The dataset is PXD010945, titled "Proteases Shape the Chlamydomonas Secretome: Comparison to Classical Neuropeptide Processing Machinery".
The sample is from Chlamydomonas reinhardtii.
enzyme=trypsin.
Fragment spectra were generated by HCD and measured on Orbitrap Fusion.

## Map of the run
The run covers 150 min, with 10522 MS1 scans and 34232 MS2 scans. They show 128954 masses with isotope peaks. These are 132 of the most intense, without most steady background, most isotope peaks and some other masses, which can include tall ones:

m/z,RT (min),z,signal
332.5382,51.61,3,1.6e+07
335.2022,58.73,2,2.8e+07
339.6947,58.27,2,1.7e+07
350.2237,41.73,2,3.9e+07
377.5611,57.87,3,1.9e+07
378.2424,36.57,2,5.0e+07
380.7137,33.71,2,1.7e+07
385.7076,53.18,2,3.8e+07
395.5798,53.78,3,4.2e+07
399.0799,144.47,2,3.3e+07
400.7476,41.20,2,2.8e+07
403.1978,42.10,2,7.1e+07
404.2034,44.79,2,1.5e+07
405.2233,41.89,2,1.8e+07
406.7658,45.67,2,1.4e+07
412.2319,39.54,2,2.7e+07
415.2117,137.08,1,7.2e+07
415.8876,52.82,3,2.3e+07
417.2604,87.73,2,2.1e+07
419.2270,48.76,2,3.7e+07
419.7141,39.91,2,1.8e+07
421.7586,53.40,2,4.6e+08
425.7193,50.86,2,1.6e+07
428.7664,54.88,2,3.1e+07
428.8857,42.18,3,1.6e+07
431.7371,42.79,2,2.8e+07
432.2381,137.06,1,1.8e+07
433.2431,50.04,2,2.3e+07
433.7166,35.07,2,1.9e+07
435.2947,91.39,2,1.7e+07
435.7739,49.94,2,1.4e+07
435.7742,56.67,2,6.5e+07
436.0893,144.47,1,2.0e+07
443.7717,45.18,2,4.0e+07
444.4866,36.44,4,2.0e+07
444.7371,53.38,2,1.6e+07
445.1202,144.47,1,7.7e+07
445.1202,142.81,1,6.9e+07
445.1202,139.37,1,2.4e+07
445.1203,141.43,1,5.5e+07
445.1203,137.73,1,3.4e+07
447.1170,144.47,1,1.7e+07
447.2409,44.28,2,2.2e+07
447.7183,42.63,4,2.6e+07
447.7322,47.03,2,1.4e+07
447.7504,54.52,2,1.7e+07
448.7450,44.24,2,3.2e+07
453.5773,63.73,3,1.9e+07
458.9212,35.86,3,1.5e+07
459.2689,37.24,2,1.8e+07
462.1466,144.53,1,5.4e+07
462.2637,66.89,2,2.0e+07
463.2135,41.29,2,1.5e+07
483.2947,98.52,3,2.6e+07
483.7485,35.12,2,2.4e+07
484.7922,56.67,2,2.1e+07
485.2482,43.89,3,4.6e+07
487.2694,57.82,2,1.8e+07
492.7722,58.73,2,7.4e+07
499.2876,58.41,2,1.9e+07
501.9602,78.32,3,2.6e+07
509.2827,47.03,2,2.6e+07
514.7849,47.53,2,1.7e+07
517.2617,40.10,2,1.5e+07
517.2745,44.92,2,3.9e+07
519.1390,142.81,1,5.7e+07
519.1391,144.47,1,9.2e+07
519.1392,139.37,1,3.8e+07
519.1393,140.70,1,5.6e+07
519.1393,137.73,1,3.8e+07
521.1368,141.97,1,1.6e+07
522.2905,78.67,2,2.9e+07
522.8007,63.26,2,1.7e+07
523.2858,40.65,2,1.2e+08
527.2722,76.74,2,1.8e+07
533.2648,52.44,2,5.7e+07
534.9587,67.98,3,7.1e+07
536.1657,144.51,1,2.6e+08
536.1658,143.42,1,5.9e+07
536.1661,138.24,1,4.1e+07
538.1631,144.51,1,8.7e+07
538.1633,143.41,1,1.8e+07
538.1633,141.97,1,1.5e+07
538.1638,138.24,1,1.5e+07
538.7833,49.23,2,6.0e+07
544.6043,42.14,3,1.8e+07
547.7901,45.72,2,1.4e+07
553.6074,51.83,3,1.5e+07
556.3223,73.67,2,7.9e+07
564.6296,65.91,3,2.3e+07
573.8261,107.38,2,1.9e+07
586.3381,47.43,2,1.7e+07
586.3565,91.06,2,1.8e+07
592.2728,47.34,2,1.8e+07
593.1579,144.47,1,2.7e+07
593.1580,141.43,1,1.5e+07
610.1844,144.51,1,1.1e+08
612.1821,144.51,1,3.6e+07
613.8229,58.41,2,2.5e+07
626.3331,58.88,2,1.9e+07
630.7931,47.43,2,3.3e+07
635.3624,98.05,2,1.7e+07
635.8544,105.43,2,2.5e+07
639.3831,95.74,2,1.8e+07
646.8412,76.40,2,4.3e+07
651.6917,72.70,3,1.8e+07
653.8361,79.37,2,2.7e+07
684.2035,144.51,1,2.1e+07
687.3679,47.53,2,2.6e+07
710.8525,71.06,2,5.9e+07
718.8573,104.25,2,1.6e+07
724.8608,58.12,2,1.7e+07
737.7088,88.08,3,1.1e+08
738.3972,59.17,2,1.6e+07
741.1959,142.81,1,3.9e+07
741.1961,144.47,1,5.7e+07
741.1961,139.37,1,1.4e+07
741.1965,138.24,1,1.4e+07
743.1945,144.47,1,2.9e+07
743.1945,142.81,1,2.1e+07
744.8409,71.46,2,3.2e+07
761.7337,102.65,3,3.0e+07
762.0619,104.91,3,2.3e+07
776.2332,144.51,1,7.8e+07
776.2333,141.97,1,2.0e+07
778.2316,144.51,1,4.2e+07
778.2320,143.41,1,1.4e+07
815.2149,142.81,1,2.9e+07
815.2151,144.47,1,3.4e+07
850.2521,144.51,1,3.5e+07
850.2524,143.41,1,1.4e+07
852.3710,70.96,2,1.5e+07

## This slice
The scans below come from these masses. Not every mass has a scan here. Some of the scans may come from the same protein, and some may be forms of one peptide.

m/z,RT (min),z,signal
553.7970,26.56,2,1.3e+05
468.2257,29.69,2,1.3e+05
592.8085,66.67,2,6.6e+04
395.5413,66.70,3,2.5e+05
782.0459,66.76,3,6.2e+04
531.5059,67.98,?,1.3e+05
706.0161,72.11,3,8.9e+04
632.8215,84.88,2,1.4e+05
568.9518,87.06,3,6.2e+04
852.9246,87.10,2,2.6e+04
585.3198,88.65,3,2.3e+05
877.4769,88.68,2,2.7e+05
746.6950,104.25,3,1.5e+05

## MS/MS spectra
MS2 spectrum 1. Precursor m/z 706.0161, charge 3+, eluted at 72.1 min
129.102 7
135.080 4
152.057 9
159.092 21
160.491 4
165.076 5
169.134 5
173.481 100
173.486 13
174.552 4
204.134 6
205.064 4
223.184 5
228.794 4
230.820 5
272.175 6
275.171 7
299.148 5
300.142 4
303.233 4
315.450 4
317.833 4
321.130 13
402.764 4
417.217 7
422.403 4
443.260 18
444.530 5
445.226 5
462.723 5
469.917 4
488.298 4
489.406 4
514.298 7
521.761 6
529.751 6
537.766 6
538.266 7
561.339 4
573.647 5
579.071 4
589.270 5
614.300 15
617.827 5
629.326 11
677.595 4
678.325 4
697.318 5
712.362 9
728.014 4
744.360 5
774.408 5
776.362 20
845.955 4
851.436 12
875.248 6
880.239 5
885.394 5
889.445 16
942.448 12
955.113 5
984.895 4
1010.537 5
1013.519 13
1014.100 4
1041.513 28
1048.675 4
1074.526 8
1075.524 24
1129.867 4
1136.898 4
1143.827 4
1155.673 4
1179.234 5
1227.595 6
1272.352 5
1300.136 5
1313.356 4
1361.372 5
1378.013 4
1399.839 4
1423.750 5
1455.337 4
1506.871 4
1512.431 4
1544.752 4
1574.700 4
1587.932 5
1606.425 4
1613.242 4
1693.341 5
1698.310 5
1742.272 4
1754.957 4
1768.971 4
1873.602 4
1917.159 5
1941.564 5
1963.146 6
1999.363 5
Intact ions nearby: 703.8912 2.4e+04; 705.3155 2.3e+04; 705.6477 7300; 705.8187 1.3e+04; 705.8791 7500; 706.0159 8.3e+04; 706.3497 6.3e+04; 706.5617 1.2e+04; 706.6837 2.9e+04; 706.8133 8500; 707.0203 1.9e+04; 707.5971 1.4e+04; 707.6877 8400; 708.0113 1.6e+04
Identified fragments:
204.134,y(2) +GK
275.171,y(3) +A
443.260,y(5) +PA
514.298,y(6) +A
629.326,y(7) +D
776.362,y(8) +M(ox)
889.445,y(9) +L
445.226,y(9)++
1075.524,y(10) +W
538.266,y(10)++
942.448,b(9)
1041.513,b(10) +V
1227.595,b(11) +W
614.300,b(11)++
744.360,b(13)++ +LM(ox)
129.102,y(1)-H2O
712.362,y(8)-CH4SO
529.751,y(10)-NH3++
462.723,b(9)-H2O++
1013.519,a(10)
159.092,immonium W
Interpretation: VRPVEGGSC(cam)VWLM(ox)DAPAAGK - 0.90
Source protein: Glucosamine/galactosamine-6-phosphate isomerase domain-containing protein (CHLRE_08g370650v5, A0A2K3DH97)

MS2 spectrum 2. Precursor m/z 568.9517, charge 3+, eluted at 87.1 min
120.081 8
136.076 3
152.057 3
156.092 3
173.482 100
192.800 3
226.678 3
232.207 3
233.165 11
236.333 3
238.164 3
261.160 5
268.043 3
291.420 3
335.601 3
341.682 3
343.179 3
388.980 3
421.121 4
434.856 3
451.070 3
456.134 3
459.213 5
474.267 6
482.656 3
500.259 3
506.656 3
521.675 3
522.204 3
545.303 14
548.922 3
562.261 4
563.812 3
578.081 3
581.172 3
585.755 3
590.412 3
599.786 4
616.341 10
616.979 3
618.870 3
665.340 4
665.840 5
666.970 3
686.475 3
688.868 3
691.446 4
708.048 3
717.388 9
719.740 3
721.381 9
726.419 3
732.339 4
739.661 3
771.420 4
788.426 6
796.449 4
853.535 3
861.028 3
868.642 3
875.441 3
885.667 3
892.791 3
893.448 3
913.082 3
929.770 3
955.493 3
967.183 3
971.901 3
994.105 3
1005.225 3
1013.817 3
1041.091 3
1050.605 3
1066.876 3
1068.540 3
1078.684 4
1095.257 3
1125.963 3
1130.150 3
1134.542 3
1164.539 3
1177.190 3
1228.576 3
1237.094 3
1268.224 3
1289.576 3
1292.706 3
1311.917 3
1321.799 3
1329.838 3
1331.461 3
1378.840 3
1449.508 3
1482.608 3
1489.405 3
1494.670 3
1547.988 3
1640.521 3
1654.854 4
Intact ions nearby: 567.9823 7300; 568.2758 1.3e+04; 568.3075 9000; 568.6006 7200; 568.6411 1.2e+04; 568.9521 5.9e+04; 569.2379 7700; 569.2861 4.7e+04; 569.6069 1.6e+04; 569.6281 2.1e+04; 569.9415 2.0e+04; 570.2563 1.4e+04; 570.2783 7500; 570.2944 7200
Identified fragments:
474.267,y(4)
545.303,y(5) +A
616.341,y(6) +A
717.388,y(7) +T
788.426,y(8) +A
732.339,b(6)
955.493,y(10)-H2O
Interpretation: IC(cam)EMVVNAATAAVAER - 0.90
Source protein: Glucosamine/galactosamine-6-phosphate isomerase domain-containing protein (CHLRE_08g370650v5, A0A2K3DH97)

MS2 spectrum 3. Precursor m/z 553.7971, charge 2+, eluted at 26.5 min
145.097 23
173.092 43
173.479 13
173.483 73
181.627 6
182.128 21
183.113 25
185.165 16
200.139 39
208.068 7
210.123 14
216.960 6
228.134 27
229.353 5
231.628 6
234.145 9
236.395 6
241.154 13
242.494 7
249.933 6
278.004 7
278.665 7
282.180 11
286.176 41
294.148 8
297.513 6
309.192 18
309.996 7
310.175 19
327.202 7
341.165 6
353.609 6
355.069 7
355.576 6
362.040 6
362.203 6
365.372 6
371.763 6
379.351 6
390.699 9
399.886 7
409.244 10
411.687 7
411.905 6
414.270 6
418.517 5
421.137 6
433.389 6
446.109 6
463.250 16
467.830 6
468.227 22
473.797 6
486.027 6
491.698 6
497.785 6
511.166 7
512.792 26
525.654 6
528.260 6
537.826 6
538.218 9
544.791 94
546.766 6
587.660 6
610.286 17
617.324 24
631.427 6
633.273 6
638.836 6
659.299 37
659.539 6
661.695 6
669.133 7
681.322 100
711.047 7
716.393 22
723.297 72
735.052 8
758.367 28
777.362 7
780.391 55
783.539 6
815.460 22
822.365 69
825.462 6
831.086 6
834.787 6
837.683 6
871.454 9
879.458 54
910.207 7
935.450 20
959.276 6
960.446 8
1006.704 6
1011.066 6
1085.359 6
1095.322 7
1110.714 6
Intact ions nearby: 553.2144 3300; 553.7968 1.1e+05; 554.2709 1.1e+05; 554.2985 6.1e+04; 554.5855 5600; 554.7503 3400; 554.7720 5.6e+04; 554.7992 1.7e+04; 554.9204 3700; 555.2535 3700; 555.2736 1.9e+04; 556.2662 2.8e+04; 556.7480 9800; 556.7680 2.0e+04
Identified fragments:
234.145,y(2) +SK
362.203,y(4) +GA
463.250,y(5) +T
610.286,y(6) +M(ox)
681.322,y(7) +A
341.165,y(7)++
780.391,y(8) +V
390.699,y(8)++
879.458,y(9) +V
228.134,b(2) +QV
327.202,b(3) +V
617.324,y(7)-CH4SO
716.393,y(8)-CH4SO
815.460,y(9)-CH4SO
210.123,b(2)-H2O
309.192,b(3)-H2O
310.175,b(3)-NH3
409.244,b(4)-NH3
200.139,a(2)
544.791,precursor-H2O++
Interpretation: QVVVAM(ox)TGASK - 0.99
Source protein: Glucosamine/galactosamine-6-phosphate isomerase domain-containing protein (CHLRE_08g370650v5, A0A2K3DH97)

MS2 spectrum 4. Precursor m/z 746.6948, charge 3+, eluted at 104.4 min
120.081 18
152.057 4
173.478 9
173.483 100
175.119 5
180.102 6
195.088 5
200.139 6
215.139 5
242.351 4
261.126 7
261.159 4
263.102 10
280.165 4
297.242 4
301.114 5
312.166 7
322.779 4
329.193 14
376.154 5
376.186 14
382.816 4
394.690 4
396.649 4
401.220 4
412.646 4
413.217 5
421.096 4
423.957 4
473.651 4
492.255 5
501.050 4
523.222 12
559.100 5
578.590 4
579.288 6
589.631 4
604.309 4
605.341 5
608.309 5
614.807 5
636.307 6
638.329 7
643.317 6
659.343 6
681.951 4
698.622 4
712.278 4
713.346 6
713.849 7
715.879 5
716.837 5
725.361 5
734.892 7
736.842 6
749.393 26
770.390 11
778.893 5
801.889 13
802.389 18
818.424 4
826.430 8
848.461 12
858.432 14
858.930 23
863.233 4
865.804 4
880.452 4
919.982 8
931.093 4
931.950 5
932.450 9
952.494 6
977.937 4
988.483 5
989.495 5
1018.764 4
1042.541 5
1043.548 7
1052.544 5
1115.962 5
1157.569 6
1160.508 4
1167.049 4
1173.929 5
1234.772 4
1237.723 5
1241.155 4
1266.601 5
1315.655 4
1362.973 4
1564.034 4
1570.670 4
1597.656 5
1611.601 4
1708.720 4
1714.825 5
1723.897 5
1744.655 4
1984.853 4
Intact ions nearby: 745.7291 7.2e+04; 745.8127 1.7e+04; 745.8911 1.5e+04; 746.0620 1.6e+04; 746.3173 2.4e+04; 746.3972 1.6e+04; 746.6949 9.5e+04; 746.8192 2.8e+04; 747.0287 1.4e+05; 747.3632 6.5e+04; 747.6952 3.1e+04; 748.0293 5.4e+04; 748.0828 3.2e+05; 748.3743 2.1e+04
Identified fragments:
175.119,y(1) +R
329.193,y(3) +PG
492.255,y(4) +Y
605.341,y(5) +L
848.461,y(8) +VGS
1042.541,y(10) +GH
1157.569,y(11) +D
579.288,y(11)++
614.807,y(12)++ +A
643.317,y(13)++ +G
716.837,y(14)++ +M(ox)
801.889,y(16)++ +LG
858.432,y(17)++ +L
931.950,y(18)++ +M(ox)
988.483,y(19)++ +L
263.102,b(2) +FD
376.186,b(3) +L
523.222,b(4) +M(ox)
636.307,b(5) +L
749.393,b(6) +L
312.166,y(3)-NH3
826.430,y(17)-CH4SO++
608.309,a(5)
725.361,precursor-CH4SO+++
301.114,int(GADG)
376.154,int(DLM(ox))
120.081,immonium F
802.389,y(16)++ iso1
858.930,y(17)++ iso1
932.450,y(18)++ iso1
Interpretation: FDLM(ox)LLGM(ox)GADGHVGSLYPGR - 0.99
Source protein: Glucosamine/galactosamine-6-phosphate isomerase domain-containing protein (CHLRE_08g370650v5, A0A2K3DH97)

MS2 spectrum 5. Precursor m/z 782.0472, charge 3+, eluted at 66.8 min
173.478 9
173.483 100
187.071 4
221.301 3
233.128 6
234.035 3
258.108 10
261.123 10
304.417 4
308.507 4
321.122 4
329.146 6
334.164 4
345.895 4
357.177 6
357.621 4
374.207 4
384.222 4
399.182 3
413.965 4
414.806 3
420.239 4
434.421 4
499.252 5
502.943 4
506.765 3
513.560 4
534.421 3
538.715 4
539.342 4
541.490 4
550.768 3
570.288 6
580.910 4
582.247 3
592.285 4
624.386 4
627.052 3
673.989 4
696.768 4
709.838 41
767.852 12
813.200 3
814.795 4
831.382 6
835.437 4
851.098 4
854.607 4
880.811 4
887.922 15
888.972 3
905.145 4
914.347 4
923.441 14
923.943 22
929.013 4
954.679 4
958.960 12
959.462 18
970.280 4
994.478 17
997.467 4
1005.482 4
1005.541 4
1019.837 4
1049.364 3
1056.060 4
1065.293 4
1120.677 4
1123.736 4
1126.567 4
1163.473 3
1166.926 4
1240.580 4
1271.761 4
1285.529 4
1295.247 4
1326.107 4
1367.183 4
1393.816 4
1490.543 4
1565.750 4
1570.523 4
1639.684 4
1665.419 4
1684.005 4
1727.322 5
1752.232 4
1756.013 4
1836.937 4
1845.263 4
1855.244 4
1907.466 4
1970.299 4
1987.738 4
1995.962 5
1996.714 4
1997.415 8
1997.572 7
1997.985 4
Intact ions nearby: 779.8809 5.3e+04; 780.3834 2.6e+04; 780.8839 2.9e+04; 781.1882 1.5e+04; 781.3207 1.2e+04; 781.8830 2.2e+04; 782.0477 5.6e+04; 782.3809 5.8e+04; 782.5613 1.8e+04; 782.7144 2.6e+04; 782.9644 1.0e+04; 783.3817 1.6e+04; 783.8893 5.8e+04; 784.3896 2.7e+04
Identified fragments:
709.838,y(13)++
831.382,y(15)++ +QD
887.922,y(16)++ +L
923.441,y(17)++ +A
958.960,y(18)++ +A
994.478,y(19)++ +A
187.071,b(2) +AD
258.108,b(3) +A
357.177,b(4) +V
499.252,b(6) +AA
570.288,b(7) +A
384.222,int(AALQ)
923.943,y(17)++ iso1
959.462,y(18)++ iso1
Interpretation: ADAVAAALQDPSATSDRTEMPAR - 0.90
Source protein: Glucosamine/galactosamine-6-phosphate isomerase domain-containing protein (CHLRE_08g370650v5, A0A2K3DH97)

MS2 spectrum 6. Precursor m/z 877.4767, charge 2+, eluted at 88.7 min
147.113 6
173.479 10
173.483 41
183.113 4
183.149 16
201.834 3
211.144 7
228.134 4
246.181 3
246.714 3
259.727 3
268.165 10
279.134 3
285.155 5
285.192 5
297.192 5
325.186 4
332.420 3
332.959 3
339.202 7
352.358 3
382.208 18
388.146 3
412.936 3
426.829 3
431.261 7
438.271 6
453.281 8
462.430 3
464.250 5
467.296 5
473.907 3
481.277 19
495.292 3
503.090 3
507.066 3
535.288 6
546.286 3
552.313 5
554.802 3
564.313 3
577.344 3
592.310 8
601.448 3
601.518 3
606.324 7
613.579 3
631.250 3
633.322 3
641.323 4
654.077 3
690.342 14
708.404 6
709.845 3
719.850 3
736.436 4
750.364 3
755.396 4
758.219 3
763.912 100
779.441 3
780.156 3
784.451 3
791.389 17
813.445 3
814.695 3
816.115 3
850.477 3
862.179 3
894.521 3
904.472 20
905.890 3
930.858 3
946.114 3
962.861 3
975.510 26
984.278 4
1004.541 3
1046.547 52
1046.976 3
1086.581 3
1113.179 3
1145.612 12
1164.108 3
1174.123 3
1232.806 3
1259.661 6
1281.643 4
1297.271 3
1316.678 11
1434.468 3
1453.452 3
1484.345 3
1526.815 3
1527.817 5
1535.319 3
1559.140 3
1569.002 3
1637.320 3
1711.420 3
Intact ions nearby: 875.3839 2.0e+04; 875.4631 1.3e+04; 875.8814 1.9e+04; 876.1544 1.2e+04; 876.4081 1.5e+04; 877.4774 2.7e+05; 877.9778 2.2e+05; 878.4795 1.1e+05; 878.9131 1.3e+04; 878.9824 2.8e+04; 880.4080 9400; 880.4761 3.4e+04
Identified fragments:
147.113,y(1) +K
246.181,y(2) +V
431.261,y(4) +NA
546.286,y(5) +D
633.322,y(6) +S
690.342,y(7) +G
791.389,y(8) +T
904.472,y(9) +L
975.510,y(10) +A
1046.547,y(11) +A
1145.612,y(12) +V
1259.661,y(13) +N
1316.678,y(14) +G
1526.815,y(16) +PL
763.912,y(16)++
813.445,y(17)++ +V
228.134,b(3) +AGV
325.186,b(4) +P
438.271,b(5) +L
495.292,b(6) +G
708.404,b(8) +NV
779.441,b(9) +A
850.477,b(10) +A
755.396,y(16)-NH3++
592.310,b(7)-NH3
297.192,a(4)
467.296,a(6)
183.149,int(PL-CO)
211.144,int(PL)
268.165,int(PLG)
285.155,int(LGN)
382.208,int(PLGN)
388.146,int(SDNA)
481.277,int(PLGNV)
552.313,int(PLGNVA)
1527.817,y(16) iso1
Interpretation: AGVPLGNVAALTGSDNAVK - 0.99
Source protein: Glucosamine/galactosamine-6-phosphate isomerase domain-containing protein (CHLRE_08g370650v5, A0A2K3DH97)

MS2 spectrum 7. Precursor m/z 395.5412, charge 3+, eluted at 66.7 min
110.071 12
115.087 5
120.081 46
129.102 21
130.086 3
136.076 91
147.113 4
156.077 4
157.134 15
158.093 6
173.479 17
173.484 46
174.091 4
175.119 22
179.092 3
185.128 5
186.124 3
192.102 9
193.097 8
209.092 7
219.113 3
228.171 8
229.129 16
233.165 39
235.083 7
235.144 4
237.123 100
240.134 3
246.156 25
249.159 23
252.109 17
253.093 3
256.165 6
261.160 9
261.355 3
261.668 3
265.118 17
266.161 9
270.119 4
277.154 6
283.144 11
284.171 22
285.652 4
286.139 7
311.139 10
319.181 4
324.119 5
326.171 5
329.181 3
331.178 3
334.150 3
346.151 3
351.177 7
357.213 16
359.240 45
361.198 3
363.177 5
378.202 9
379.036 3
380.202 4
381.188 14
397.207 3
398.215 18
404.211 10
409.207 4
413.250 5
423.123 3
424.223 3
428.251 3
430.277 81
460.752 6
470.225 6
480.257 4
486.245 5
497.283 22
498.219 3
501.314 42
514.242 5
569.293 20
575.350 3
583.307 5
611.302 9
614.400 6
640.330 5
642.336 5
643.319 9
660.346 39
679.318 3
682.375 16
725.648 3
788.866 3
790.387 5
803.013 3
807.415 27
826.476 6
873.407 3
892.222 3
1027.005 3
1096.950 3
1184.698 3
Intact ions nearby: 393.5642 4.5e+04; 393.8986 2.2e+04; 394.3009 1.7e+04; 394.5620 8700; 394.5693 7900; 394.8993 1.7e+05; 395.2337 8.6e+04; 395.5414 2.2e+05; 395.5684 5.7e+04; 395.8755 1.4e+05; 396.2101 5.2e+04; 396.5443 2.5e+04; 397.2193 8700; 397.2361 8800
Identified fragments:
147.113,y(1) +K
284.171,y(2) +H
398.215,y(3) +N
497.283,y(4) +V
660.346,y(5) +Y
807.415,y(6) +F
404.211,y(6)++
460.752,y(7)++ +L
265.118,b(2) +TY
378.202,b(3) +L
129.102,y(1)-H2O
130.086,y(1)-NH3
266.161,y(2)-H2O
380.202,y(3)-H2O
381.188,y(3)-NH3
480.257,y(4)-NH3
643.319,y(5)-NH3
790.387,y(6)-NH3
237.123,a(2)
351.177,int(VNH)
424.223,int(YLF)
514.242,int(YVNH)
110.071,immonium H
120.081,immonium F
136.076,immonium Y
Interpretation: TYLFYVNHK - 0.99
Source protein: Glucosamine/galactosamine-6-phosphate isomerase domain-containing protein (CHLRE_08g370650v5, A0A2K3DH97)
Another precursor seems to contribute: VKEPDLAALAR (3+, m/z 394.90): y(1) 175.119, b(2) 228.171, y(2) 246.156, b(3) 357.213, y(3) 359.240, y(4) 430.277, y(5) 501.314, b(5) 569.293, y(6) 614.400, b(6) 682.375, y(8) 826.476

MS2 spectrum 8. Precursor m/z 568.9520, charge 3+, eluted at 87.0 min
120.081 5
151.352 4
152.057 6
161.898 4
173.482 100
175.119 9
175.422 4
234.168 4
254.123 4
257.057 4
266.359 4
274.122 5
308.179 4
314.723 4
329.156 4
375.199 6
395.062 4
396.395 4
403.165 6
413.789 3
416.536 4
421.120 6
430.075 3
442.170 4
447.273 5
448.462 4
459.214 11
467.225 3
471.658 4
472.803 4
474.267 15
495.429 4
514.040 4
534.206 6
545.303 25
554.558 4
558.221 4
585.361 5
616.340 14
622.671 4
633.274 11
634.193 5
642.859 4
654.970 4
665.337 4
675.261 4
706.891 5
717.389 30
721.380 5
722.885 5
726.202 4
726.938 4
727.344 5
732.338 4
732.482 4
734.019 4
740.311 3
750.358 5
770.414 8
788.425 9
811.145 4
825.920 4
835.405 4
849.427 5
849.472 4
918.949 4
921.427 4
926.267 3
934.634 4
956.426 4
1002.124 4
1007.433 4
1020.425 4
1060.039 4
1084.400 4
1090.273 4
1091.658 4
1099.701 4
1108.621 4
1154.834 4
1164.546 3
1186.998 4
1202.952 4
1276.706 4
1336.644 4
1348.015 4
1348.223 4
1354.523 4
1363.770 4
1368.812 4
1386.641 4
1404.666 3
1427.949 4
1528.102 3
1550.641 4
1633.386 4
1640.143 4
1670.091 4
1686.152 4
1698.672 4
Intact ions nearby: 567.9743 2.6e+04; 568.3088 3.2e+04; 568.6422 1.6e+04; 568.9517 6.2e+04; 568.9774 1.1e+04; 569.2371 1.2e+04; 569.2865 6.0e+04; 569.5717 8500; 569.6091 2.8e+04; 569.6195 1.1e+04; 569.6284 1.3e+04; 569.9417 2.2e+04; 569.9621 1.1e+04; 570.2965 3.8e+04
Same precursor as scan 2 and at about the same time. Recurring here: scan 2's b(6), y(4), y(5), y(6), y(7) and y(8).
Identified fragments:
175.119,y(1) +R
375.199,y(3) +AE
474.267,y(4) +V
545.303,y(5) +A
616.340,y(6) +A
717.389,y(7) +T
788.425,y(8) +A
274.122,b(2) +IC(cam)
403.165,b(3) +E
534.206,b(4) +M
633.274,b(5) +V
732.338,b(6) +V
770.414,y(8)-H2O
421.120,int(C(cam)EM)
Interpretation: IC(cam)EMVVNAATAAVAER - 0.99
Source protein: Glucosamine/galactosamine-6-phosphate isomerase domain-containing protein (CHLRE_08g370650v5, A0A2K3DH97)

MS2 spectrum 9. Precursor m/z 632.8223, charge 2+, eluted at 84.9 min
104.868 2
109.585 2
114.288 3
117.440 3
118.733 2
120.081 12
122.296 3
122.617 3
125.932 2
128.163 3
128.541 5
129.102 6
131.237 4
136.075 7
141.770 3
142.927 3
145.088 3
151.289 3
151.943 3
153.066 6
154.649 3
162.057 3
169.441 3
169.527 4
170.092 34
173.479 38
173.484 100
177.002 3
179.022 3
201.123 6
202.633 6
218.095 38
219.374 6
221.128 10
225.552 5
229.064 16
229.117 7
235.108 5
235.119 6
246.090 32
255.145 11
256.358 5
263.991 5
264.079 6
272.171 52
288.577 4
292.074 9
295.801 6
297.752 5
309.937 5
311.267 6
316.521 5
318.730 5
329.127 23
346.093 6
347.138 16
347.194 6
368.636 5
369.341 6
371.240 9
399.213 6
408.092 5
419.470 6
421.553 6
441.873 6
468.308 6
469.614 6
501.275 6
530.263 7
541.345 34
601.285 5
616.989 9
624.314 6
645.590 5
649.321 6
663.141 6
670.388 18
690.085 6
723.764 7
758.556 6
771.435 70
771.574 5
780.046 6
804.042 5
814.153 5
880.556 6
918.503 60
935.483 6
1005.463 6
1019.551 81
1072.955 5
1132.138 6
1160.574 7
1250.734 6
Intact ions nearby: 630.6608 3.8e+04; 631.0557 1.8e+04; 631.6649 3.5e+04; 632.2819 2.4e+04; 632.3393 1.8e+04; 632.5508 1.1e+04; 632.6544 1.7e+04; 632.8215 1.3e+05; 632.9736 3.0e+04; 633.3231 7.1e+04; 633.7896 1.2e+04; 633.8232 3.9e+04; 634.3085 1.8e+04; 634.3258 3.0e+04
Identified fragments:
272.171,y(2) +PR
371.240,y(3) +V
541.345,y(5) +GL
670.388,y(6) +E
771.435,y(7) +T
918.503,y(8) +F
1019.551,y(9) +T
246.090,b(2) +NM
347.138,b(3) +T
255.145,y(2)-NH3
501.275,y(9)-H2O++
229.064,b(2)-NH3
329.127,b(3)-H2O
218.095,a(2)
120.081,immonium F
Interpretation: NMTFTEGLVPR - 0.99
Source protein: Glucosamine/galactosamine-6-phosphate isomerase domain-containing protein (CHLRE_08g370650v5, A0A2K3DH97)

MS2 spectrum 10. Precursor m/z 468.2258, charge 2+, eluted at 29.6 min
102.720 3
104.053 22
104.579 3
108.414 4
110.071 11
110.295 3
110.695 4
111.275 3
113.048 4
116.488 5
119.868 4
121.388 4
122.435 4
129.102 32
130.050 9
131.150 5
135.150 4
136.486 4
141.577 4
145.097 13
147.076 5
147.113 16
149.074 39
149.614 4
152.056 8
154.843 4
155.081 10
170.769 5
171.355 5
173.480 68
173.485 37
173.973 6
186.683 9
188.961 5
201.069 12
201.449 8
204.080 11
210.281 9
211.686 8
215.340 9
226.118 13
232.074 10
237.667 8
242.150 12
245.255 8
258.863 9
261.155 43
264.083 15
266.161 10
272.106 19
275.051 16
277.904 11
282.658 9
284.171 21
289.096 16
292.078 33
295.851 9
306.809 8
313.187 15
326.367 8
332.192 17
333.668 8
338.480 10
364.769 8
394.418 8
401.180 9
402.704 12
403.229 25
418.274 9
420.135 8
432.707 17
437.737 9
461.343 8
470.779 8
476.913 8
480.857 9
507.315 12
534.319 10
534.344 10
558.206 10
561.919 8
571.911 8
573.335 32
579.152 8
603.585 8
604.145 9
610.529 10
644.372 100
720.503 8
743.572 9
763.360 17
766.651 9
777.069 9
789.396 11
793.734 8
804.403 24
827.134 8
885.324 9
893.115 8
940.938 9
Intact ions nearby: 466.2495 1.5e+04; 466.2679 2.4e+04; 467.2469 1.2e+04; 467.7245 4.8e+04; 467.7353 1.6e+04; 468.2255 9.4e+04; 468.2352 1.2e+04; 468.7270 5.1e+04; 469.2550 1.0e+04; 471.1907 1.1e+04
Identified fragments:
147.113,y(1) +K
261.155,y(2) +N
332.192,y(3) +A
403.229,y(4) +A
573.335,y(6) +GL
644.372,y(7) +A
804.403,y(8) +C(cam)
402.704,y(8)++
292.078,b(2) +MC(cam)
420.135,b(4) +AG
129.102,y(1)-H2O
264.083,a(2)
242.150,int(AGL)
289.096,int(C(cam)AG)
313.187,int(AGLA)
104.053,immonium M
Interpretation: MC(cam)AGLAANK - 0.99
Source protein: Glucosamine/galactosamine-6-phosphate isomerase domain-containing protein (CHLRE_08g370650v5, A0A2K3DH97)

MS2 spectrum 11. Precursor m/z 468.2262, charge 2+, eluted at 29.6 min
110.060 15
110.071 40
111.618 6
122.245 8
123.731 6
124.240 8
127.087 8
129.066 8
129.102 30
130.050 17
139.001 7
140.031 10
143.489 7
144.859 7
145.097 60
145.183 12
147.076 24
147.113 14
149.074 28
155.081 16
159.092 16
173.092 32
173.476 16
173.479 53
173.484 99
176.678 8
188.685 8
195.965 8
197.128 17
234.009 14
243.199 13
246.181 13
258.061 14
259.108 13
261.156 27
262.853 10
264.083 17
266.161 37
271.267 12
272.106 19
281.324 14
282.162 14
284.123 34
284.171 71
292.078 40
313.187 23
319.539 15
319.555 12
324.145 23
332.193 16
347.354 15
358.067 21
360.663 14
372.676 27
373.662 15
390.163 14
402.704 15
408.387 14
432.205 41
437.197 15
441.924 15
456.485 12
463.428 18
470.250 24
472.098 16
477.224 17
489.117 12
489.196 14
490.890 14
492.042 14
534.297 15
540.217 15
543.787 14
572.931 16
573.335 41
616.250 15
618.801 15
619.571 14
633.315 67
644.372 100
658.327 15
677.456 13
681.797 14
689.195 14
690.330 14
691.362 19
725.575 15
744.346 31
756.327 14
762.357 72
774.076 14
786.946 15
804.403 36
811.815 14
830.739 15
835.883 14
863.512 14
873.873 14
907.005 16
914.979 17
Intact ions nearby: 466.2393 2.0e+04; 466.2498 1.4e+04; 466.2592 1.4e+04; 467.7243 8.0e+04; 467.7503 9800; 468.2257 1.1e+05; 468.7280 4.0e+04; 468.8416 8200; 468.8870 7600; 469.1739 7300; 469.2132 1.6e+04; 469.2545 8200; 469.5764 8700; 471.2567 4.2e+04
The same precursor as scan 10 and at about the same time. Shared peaks include scan 10's b(2), y(1), y(2), y(3), y(6), y(7), y(8) and y(8)++.
Identified fragments:
147.113,y(1) +K
261.156,y(2) +N
332.193,y(3) +A
573.335,y(6) +GLA
644.372,y(7) +A
804.403,y(8) +C(cam)
402.704,y(8)++
292.078,b(2) +MC(cam)
129.102,y(1)-H2O
264.083,a(2)
Interpretation: MC(cam)AGLAANK - 0.90; or ATEYWHK as its M+1 isotope - 0.05
The fragments do not clearly separate these candidates.
Source protein: Glucosamine/galactosamine-6-phosphate isomerase domain-containing protein (CHLRE_08g370650v5, A0A2K3DH97)

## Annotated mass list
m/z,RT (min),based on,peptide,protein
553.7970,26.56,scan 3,QVVVAM(ox)TGASK,Glucosamine/galactosamine-6-phosphate isomerase domain-containing protein (A0A2K3DH97)
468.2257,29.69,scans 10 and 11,MC(cam)AGLAANK,Glucosamine/galactosamine-6-phosphate isomerase domain-containing protein (A0A2K3DH97)
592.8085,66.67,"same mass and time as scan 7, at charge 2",TYLFYVNHK,Glucosamine/galactosamine-6-phosphate isomerase domain-containing protein (A0A2K3DH97)
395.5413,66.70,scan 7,TYLFYVNHK,Glucosamine/galactosamine-6-phosphate isomerase domain-containing protein (A0A2K3DH97)
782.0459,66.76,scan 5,ADAVAAALQDPSATSDRTEMPAR,Glucosamine/galactosamine-6-phosphate isomerase domain-containing protein (A0A2K3DH97)
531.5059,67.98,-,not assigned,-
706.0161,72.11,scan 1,VRPVEGGSC(cam)VWLM(ox)DAPAAGK,Glucosamine/galactosamine-6-phosphate isomerase domain-containing protein (A0A2K3DH97)
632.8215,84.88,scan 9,NMTFTEGLVPR,Glucosamine/galactosamine-6-phosphate isomerase domain-containing protein (A0A2K3DH97)
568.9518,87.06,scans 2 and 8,IC(cam)EMVVNAATAAVAER,Glucosamine/galactosamine-6-phosphate isomerase domain-containing protein (A0A2K3DH97)
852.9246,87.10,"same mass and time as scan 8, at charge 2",IC(cam)EMVVNAATAAVAER,Glucosamine/galactosamine-6-phosphate isomerase domain-containing protein (A0A2K3DH97)
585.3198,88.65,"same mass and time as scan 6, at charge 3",AGVPLGNVAALTGSDNAVK,Glucosamine/galactosamine-6-phosphate isomerase domain-containing protein (A0A2K3DH97)
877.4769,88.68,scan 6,AGVPLGNVAALTGSDNAVK,Glucosamine/galactosamine-6-phosphate isomerase domain-containing protein (A0A2K3DH97)
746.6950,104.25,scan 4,FDLM(ox)LLGM(ox)GADGHVGSLYPGR,Glucosamine/galactosamine-6-phosphate isomerase domain-containing protein (A0A2K3DH97)

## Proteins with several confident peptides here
- Scans 1, 2, 3, 4, 5, 6, 7, 8, 9, 10 and 11: 9 peptides of Glucosamine/galactosamine-6-phosphate isomerase domain-containing protein (CHLRE_08g370650v5, A0A2K3DH97). These scans cover residues 94-109, 124-132, 139-147, 169-187, 204-235, 271-304 and 306-325 of its 345 residues.